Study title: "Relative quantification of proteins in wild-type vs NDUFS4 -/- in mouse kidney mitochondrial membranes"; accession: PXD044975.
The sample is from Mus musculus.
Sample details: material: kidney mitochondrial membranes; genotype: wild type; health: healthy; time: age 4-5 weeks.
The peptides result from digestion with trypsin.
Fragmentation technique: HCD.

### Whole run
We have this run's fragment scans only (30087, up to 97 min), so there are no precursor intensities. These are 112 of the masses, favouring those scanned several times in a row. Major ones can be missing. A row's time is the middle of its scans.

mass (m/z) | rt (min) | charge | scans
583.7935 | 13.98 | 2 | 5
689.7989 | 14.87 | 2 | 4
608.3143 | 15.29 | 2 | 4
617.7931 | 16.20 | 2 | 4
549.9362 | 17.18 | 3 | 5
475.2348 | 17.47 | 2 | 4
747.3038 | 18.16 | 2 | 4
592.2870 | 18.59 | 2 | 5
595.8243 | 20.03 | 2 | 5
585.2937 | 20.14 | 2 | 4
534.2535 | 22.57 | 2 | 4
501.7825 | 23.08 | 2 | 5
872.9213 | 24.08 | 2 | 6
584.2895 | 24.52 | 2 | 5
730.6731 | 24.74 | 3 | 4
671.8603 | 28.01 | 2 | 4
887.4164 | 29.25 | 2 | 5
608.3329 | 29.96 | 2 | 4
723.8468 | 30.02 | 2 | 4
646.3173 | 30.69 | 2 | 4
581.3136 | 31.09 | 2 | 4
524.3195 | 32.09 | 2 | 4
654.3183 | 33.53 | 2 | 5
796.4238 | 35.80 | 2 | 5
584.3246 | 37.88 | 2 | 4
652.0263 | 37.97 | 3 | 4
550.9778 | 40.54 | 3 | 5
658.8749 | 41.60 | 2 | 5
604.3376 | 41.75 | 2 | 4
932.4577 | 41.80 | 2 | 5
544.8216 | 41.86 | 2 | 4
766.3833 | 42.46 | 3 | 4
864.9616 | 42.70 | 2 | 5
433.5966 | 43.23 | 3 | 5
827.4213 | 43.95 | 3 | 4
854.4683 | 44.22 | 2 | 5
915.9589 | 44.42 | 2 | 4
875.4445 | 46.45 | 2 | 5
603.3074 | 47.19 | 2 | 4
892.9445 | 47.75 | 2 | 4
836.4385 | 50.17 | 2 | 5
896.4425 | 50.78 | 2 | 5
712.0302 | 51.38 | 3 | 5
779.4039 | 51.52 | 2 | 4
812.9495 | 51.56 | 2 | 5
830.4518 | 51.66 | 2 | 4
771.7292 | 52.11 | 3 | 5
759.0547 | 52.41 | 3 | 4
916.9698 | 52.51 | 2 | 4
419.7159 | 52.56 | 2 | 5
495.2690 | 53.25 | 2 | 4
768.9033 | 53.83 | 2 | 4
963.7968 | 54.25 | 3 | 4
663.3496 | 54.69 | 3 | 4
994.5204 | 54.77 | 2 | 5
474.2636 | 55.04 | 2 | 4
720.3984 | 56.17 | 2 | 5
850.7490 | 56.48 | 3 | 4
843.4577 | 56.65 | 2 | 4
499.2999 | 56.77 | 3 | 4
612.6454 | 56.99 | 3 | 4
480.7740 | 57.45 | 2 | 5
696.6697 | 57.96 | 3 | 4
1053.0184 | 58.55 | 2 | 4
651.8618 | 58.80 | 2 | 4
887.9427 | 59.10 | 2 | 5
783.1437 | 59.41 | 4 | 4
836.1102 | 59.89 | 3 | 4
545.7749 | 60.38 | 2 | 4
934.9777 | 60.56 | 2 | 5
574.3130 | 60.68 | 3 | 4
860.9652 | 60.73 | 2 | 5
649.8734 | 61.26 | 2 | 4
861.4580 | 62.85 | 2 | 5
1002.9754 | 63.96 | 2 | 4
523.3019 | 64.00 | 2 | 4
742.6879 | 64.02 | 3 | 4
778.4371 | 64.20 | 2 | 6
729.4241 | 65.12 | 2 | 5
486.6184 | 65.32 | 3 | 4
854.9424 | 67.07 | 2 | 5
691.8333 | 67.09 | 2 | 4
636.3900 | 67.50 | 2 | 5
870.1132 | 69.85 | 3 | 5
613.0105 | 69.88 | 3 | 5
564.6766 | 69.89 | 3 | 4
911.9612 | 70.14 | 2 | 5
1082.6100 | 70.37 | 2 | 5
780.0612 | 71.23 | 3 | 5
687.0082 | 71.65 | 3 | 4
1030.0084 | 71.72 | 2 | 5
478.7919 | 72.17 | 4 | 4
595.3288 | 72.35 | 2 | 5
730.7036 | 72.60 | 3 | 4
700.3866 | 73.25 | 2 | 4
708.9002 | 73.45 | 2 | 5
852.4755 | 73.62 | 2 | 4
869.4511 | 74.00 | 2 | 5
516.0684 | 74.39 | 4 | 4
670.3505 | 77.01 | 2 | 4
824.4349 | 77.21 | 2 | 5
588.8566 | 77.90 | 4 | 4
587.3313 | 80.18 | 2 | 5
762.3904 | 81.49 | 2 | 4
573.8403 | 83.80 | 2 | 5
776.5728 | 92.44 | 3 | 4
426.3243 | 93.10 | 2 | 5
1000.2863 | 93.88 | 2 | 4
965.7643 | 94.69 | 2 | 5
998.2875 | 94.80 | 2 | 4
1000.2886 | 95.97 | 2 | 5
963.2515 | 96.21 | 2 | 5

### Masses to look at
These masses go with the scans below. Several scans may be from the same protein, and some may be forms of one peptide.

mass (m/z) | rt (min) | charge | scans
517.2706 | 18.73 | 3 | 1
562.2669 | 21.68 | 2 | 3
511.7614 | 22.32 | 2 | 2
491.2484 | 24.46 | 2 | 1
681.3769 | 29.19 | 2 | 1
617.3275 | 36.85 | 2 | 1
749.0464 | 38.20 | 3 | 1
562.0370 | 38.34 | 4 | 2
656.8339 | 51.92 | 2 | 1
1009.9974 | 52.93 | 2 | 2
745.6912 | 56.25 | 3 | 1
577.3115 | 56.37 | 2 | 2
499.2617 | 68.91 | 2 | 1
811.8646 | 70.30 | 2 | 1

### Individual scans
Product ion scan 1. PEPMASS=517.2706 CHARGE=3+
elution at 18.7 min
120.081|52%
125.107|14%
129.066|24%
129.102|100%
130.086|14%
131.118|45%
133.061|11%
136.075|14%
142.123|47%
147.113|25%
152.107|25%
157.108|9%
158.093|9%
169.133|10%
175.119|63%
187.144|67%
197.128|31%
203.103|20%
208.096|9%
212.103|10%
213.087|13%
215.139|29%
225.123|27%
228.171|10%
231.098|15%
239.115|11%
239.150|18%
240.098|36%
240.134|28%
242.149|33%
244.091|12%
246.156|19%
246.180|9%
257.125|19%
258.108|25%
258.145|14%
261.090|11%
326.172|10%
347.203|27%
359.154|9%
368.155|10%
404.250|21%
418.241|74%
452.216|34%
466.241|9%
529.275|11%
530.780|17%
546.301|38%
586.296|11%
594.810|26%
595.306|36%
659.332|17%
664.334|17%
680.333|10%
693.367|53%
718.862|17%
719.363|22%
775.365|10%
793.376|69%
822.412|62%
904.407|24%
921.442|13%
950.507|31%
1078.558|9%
Peaks accounted for:
ion	m/z
immonium F	120.081
y1-H2O	157.108
y1-NH3	158.093
y1	175.119
a2	187.144
b2-H2O	197.128
int. TE-CO	203.103
int. TE-H2O	213.087
b2	215.139
int. TE	231.098
int. EQ-H2O	240.098
int. KE-H2O	240.134
y2	246.156
int. QQ	257.125
int. EQ	258.108
int. KE	258.145
b3-H2O	326.172
y3	347.203
int. TEQ	359.154
y4	418.241
y5-NH3	529.275
y9-H2O^2	530.780
y5	546.301
y10-H2O^2	594.810
y10-NH3^2	595.306
y11-H2O^2	659.332
y6	693.367
y12^2	718.862
y12^2 M+1	719.363
y7	822.412
y8	950.507
y9	1078.558
Candidate: LTEQQKEFQATAR
Match probability: 99%

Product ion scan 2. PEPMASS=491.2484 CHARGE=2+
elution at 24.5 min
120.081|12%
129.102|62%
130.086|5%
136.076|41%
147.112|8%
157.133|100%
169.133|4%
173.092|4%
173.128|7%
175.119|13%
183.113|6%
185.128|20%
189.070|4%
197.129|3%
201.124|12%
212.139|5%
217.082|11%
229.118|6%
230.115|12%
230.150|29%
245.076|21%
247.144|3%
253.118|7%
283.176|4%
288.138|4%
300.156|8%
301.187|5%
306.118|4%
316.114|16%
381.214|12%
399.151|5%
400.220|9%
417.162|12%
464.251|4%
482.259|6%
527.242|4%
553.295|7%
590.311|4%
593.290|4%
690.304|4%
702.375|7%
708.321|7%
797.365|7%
Peaks accounted for:
ion	m/z
immonium Y	136.076
a2	157.133
int. AT	173.092
b2	185.128
int. LD-CO	201.124
int. TK-H2O	212.139
int. DE-CO	217.082
int. LD	229.118
int. TK	230.150
int. DE	245.076
y2	253.118
int. ATK-H2O	283.176
b3	300.156
int. ATK	301.187
int. DEA	316.114
y3	381.214
int. DEAT	417.162
y4-H2O	464.251
y4	482.259
y5	553.295
y7	797.365
Candidate: ALDEATKYA
Match probability: 99%

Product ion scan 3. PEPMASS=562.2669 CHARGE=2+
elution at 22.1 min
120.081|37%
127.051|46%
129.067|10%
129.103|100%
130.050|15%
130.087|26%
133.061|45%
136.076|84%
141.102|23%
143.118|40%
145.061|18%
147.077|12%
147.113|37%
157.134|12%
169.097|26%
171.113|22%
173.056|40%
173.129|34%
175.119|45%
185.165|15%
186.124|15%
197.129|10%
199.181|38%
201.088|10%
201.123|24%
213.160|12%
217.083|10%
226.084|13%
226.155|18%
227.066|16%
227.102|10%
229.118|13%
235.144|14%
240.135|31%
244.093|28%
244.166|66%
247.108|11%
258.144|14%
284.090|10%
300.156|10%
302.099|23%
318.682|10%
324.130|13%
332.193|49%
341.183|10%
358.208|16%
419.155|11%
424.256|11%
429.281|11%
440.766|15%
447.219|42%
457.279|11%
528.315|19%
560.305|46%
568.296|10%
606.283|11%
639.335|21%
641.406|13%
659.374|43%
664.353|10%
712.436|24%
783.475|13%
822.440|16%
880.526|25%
Peaks accounted for:
ion	m/z
y1-H2O	129.103
y1-NH3	130.087
immonium Y	136.076
a2	145.061
y1	147.113
b2	173.056
y2-NH3	258.144
b3-H2O	284.090
b3	302.099
y3	332.193
y4	447.219
y5	560.305
y6	659.374
y7	822.440
Candidate: GDEYVIN[Deamidated]GQK
Match probability: 99%

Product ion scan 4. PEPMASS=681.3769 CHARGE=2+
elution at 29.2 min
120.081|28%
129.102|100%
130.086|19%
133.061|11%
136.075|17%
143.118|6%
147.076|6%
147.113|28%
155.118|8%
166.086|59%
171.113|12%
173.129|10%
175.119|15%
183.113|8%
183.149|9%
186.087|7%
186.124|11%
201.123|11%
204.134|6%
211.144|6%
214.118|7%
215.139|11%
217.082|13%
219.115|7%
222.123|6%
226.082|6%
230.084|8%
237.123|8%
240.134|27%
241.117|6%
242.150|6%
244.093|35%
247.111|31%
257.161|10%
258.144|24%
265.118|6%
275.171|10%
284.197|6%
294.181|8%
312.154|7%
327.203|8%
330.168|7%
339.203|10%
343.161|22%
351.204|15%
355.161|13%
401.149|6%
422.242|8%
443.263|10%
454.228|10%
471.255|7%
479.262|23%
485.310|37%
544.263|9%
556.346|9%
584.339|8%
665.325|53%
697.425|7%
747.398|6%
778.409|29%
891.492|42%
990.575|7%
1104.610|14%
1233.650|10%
Peaks accounted for:
ion	m/z
immonium F	120.081
y1-H2O	129.102
y1-NH3	130.086
y1	147.113
int. GAG	186.087
int. GEG-H2O	226.082
b2-H2O	240.134
b2-NH3	241.117
int. GEG	244.093
b2	258.144
int. LIG	284.197
y2	294.181
int. NVL	327.203
int. ENV	343.161
y3	351.204
b3-NH3	355.161
y4	422.242
a4	443.263
b4-NH3	454.228
b4	471.255
y5	479.262
a5	556.346
b5	584.339
y7	665.325
b6	697.425
y8	778.409
y9	891.492
y10	990.575
y11	1104.610
y12	1233.650
Candidate: KENVLIGEGAGFK
Match probability: 99%

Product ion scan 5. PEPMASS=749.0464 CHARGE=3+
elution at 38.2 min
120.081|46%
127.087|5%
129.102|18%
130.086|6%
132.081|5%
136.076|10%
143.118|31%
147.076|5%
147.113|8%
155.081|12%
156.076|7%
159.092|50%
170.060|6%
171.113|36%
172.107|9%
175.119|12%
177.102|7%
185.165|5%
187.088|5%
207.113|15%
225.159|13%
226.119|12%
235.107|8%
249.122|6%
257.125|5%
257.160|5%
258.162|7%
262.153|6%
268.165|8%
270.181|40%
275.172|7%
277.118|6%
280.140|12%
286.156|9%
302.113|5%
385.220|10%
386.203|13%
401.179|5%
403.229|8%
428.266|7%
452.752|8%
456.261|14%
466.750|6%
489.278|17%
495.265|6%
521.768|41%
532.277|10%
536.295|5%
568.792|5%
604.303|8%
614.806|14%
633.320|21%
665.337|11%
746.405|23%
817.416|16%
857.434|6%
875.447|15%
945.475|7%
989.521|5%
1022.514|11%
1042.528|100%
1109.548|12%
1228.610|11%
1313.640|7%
Peaks accounted for:
ion	m/z
immonium F	120.081
y1-H2O	129.102
y1-NH3	130.086
y1	147.113
y2-H2O	257.160
int. PGL	268.165
y2	275.172
b3	280.140
y3-H2O	385.220
y3-NH3	386.203
y3	403.229
b9^2	466.750
b10^2	495.265
y4	532.277
b5	536.295
b11^2	568.792
y5	633.320
b6	665.337
y6	746.405
b16^2	857.434
y7	875.447
b10	989.521
y8	1022.514
y9	1109.548
y11	1313.640
Candidate: AAHKQEPGLGFSFELTEQQK
Match probability: 99%

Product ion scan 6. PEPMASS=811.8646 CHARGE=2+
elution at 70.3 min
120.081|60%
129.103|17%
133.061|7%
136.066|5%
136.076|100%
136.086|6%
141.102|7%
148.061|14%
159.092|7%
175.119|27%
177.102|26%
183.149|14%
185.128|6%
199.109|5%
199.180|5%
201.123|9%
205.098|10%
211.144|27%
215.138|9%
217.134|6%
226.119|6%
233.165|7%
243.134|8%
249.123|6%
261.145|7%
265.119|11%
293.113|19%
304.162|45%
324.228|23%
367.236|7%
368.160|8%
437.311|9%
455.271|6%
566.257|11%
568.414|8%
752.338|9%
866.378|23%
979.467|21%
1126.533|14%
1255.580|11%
Peaks accounted for:
ion	m/z
immonium F	120.081
immonium Y	136.076
immonium W	159.092
y1	175.119
a2	177.102
b2	205.098
int. YE-CO	265.119
int. YE	293.113
y2	304.162
b3	368.160
y4	566.257
y5	752.338
y6	866.378
y7	979.467
y8	1126.533
y9	1255.580
Candidate: GFYEFLNWFDER
Match probability: 99%

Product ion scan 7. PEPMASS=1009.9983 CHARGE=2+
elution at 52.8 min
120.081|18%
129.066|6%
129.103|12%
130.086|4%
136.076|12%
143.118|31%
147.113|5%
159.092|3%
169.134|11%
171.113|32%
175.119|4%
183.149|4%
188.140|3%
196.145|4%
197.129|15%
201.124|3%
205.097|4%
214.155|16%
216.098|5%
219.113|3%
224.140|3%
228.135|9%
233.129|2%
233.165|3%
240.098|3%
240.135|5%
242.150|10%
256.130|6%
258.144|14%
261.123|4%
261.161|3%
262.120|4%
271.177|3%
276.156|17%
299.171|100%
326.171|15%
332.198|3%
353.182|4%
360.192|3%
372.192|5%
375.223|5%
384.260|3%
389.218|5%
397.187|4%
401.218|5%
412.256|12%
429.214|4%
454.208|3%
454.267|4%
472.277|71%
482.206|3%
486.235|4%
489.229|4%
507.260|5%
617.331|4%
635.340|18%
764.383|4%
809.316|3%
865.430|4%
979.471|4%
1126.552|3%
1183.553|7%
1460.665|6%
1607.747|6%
Peaks accounted for:
ion	m/z
immonium F	120.081
y1-H2O	129.103
y1-NH3	130.086
immonium Y	136.076
a2	143.118
y1	147.113
int. PV-CO	169.134
b2	171.113
int. PV	197.129
int. FG	205.097
int. QI-CO	214.155
int. NT	216.098
int. VQ	228.135
int. YP-CO	233.129
int. IF-CO	233.165
int. QI	242.150
y2-H2O	258.144
int. YP	261.123
int. IF	261.161
int. FN	262.120
a3	271.177
y2	276.156
b3	299.171
int. PVE	326.171
int. YPV	360.192
y3	375.223
a4	384.260
int. QIF	389.218
b4	412.256
y4-H2O	454.267
y4	472.277
int. YGFN	482.206
y5-H2O	617.331
y5	635.340
y6	764.383
y7	865.430
y8	979.471
y9	1126.552
y10	1183.553
y13	1460.665
y14	1607.747
Candidate: AVQIFGGYGFNTEYPVEK
Match probability: 99%

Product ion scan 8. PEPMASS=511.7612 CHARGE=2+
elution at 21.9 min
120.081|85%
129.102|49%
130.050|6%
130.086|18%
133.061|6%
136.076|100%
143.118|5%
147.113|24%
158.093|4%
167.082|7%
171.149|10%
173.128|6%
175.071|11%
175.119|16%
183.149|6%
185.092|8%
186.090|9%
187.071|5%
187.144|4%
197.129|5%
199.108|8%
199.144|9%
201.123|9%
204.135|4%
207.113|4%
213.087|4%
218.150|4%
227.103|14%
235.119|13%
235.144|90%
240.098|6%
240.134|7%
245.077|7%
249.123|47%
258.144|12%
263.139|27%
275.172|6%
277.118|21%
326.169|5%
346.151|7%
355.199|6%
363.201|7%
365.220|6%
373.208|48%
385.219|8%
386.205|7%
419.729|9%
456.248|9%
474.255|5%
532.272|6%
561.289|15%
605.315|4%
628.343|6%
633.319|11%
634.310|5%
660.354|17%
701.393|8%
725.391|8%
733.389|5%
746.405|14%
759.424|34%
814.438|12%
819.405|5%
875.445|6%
Compared with scan 5, the neutral mass is about 1222.61 Da lighter. Recurring here: scan 5's y1, y2, y4, y5, y6 and y7.
Peaks accounted for:
ion	m/z
immonium F	120.081
y1-H2O	129.102
y1-NH3	130.086
y1	147.113
a2	249.123
y2-NH3	258.144
y2	275.172
b2	277.118
y3-H2O	385.219
y3-NH3	386.205
y4	532.272
y5	633.319
y6	746.405
y7	875.445
Candidate: FELTEQQK
Match probability: 99%

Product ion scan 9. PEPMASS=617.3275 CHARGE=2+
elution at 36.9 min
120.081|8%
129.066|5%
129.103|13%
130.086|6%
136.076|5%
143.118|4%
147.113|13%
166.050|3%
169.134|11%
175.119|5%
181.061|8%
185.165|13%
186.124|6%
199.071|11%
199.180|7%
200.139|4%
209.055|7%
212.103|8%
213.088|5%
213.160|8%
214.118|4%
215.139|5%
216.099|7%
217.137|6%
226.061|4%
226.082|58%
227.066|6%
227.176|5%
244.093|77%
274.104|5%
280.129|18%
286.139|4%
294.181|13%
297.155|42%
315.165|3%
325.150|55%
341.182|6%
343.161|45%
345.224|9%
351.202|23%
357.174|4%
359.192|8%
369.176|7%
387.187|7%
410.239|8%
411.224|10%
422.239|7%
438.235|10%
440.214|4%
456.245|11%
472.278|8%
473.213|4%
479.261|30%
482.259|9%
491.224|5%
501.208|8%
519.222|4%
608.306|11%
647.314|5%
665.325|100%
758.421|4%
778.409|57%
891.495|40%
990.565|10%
Relative to scan 4, this peptide measures about 128.10 Da lighter. Shared peaks include scan 4's y2, y3, y4, y5, y7, y8, y9 and y10. Moved by the same mass: scan 4's b4 to 343.161 (b3 here), b5 to 456.245 (b4 here).
Peaks accounted for:
ion	m/z
immonium F	120.081
int. GA	129.066
y1-H2O	129.103
y1-NH3	130.086
y1	147.113
int. VL-CO	185.165
int. NV-CO	186.124
int. LI-CO	199.180
int. VL	213.160
int. NV	214.118
a2	216.099
b2-H2O	226.082
b2-NH3	227.066
int. LI	227.176
b2	244.093
y2	294.181
a3	315.165
b3-H2O	325.150
b3	343.161
y3	351.202
int. IGEG	357.174
y4	422.239
b4-H2O	438.235
b4	456.245
y5	479.261
y6	608.306
y7-H2O	647.314
y7	665.325
y8	778.409
y9	891.495
y10	990.565
Candidate: ENVLIGEGAGFK
Match probability: 99%

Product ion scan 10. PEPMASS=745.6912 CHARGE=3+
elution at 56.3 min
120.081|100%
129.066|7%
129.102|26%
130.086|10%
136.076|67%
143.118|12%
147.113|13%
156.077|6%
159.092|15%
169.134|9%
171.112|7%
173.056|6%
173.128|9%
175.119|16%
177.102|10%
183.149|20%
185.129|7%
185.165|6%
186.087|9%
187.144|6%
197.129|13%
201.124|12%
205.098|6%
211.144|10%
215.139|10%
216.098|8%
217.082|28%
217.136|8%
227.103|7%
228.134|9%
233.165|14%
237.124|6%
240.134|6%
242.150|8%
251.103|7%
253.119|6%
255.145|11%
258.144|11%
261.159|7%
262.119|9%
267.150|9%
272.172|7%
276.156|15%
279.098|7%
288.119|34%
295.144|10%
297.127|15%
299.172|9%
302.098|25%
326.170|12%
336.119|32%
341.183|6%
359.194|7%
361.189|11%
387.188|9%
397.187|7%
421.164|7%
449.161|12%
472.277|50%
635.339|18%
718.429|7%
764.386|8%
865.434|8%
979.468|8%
Compared with scan 7, this peptide measures about 216.07 Da heavier. Shared peaks include that scan's y1, y2, y4, y5, y6, y7 and y8. Shifted by that mass: that scan's b2 to 387.188 (b4 here).
Peaks accounted for:
ion	m/z
immonium F	120.081
y1-H2O	129.102
y1-NH3	130.086
immonium Y	136.076
int. AV-CO	143.118
y1	147.113
int. PV-CO	169.134
int. AV	171.112
int. FG-CO	177.102
int. PV	197.129
int. FG	205.098
int. NT	216.098
b2	217.082
int. VQ	228.134
int. IF-CO	233.165
int. QI	242.150
y2-H2O	258.144
int. IF	261.159
int. FN	262.119
y2	276.156
b3	288.119
int. AVQ	299.172
int. PVE	326.170
a4	359.194
b4	387.188
y4	472.277
y5	635.339
y6	764.386
y7	865.434
y8	979.468
Candidate: TDAVQIFGGYGFNTEYPVEK
Match probability: 99%

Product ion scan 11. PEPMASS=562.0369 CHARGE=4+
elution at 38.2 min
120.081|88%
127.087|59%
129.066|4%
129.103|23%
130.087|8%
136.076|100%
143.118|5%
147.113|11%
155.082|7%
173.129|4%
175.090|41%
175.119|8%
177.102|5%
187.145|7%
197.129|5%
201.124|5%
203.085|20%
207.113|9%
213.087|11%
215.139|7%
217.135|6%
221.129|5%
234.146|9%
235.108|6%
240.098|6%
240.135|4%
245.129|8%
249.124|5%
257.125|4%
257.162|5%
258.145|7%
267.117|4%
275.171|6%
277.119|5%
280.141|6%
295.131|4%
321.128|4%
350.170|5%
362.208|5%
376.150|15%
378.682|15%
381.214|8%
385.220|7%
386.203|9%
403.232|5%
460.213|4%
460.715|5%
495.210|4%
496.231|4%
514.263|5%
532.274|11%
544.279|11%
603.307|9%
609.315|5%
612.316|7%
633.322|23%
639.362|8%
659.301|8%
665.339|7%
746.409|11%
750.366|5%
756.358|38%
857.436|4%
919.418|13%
Same neutral mass as scan 5, in a different charge state and at about the same time. Recurring here: that scan's b6, b16^2, y1, y2, y3, y4, y5 and y6.
Peaks accounted for:
ion	m/z
immonium F	120.081
y1-H2O	129.103
y1-NH3	130.087
y1	147.113
y2-H2O	257.162
y2-NH3	258.145
y2	275.171
b3	280.141
y3-H2O	385.220
y3-NH3	386.203
y3	403.232
y4-H2O	514.263
y4	532.274
b12-H2O^2	603.307
b12^2	612.316
y5	633.322
b6	665.339
y6	746.409
b14^2	750.366
b16^2	857.436
Candidate: AAHKQEPGLGFSFELTEQQK
Match probability: 90%
Likely co-fragmented peptide: AMYPDYFSK, 2+, precursor 561.25. Ions: b2 203.085, y2 234.146, y3 381.214, y4 544.279, y5 659.301, y6 756.358, y7 919.418

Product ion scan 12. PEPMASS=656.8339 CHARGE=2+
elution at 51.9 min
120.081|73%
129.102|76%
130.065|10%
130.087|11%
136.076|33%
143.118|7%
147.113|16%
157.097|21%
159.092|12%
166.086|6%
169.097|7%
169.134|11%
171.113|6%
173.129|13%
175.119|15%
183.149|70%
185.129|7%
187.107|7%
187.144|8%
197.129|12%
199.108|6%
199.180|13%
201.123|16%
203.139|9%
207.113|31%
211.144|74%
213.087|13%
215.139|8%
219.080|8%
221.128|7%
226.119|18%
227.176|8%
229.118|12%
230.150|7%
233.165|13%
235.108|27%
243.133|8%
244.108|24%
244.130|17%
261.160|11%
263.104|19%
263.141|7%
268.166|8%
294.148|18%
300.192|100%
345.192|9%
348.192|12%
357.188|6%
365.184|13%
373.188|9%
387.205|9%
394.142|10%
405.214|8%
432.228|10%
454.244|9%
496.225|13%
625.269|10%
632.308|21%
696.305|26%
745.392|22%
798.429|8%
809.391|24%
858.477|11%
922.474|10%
Peaks accounted for:
ion	m/z
immonium F	120.081
a2	129.102
y1-NH3	130.087
y1	147.113
b2	157.097
b3-H2O	226.119
y2-CH4SO	230.150
b3	244.130
y2	294.148
int. SFL	348.192
y3	365.184
b4-H2O	373.188
y4-CH4SO	432.228
y4	496.225
y5	625.269
y6-CH4SO	632.308
y6	696.305
y7-CH4SO	745.392
y7	809.391
y8-CH4SO	858.477
y8	922.474
Candidate: GVSFLLAEMAM[Oxidation]K
Match probability: 99%

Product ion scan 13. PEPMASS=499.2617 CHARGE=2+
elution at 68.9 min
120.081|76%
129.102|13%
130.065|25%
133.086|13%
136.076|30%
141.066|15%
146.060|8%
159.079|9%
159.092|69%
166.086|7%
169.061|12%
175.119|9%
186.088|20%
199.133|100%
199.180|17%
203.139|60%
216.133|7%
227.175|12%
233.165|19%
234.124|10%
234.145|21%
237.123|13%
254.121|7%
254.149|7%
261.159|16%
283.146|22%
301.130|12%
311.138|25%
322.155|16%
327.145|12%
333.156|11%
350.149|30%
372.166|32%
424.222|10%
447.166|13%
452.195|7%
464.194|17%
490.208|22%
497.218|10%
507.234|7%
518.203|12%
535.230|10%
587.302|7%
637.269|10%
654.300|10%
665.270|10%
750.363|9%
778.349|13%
Peaks accounted for:
ion	m/z
immonium F	120.081
immonium Y	136.076
immonium W	159.092
b2-NH3	169.061
b2	186.088
y2	203.139
b3	372.166
int. YFL	424.222
int. NWY	464.194
int. WYF	497.218
a4	507.234
b4-NH3	518.203
b4	535.230
b5-NH3	665.270
b6-NH3	778.349
Candidate: ANWYFLLA
Match probability: 95%

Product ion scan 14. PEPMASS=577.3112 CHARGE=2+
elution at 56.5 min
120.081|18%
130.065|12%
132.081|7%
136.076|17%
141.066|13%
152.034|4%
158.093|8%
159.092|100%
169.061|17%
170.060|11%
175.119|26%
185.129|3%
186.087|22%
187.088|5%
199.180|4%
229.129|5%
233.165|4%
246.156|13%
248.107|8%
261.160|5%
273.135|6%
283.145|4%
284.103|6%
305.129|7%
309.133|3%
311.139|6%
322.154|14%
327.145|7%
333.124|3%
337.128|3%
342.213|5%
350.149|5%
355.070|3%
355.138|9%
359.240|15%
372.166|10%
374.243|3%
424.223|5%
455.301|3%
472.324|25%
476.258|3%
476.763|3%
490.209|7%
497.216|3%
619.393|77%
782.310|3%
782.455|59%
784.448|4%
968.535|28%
Compared with scan 13, this peptide measures about 156.10 Da heavier. Shared peaks include scan 13's b2 and b3. Moved by the same mass: scan 13's y2 to 359.240 (y3 here).
Peaks accounted for:
ion	m/z
immonium F	120.081
immonium Y	136.076
a2	158.093
immonium W	159.092
b2-NH3	169.061
y1	175.119
int. LA	185.129
b2	186.087
y2-NH3	229.129
int. FL-CO	233.165
y2	246.156
int. FL	261.160
int. YF-CO	283.145
int. YF	311.139
int. WY-CO	322.154
y3-NH3	342.213
int. WY	350.149
b3-NH3	355.138
y3	359.240
b3	372.166
int. FLL	374.243
int. YFL	424.223
y4-NH3	455.301
y4	472.324
y7-NH3^2	476.258
y7-NH3^2 M+1	476.763
int. WYF	497.216
y5	619.393
y6	782.455
y7	968.535
Candidate: ANWYFLLAR
Match probability: 99%

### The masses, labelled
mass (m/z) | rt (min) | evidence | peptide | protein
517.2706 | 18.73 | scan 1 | LTEQQKEFQATAR | Acadm
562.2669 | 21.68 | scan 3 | GDEYVIN[Deamidated]GQK | Acadm
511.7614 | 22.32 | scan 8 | FELTEQQK | Acadm
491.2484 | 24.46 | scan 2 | ALDEATKYA | Acadm
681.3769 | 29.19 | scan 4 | KENVLIGEGAGFK | Acadm
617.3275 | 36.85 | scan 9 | ENVLIGEGAGFK | Acadm
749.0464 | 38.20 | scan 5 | AAHKQEPGLGFSFELTEQQK | Acadm
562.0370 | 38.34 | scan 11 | AAHKQEPGLGFSFELTEQQK | Acadm
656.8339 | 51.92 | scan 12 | GVSFLLAEMAM[Oxidation]K | Acadm
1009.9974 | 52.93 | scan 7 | AVQIFGGYGFNTEYPVEK | Acadm
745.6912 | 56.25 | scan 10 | TDAVQIFGGYGFNTEYPVEK | Acadm
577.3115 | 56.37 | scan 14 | ANWYFLLAR | Acadm
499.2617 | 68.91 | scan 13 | ANWYFLLA | Acadm
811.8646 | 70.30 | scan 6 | GFYEFLNWFDER | Stt3b

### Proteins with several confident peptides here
- Scans 1, 2, 3, 4, 5, 7, 8, 9, 10, 11, 12, 13 and 14: 12 peptides of Medium-chain specific acyl-CoA dehydrogenase, mitochondrial (Acadm, P45952). These scans cover residues 27-53, 180-189, 198-206, 259-271, 295-303, 318-329 and 370-389 of its 421 residues.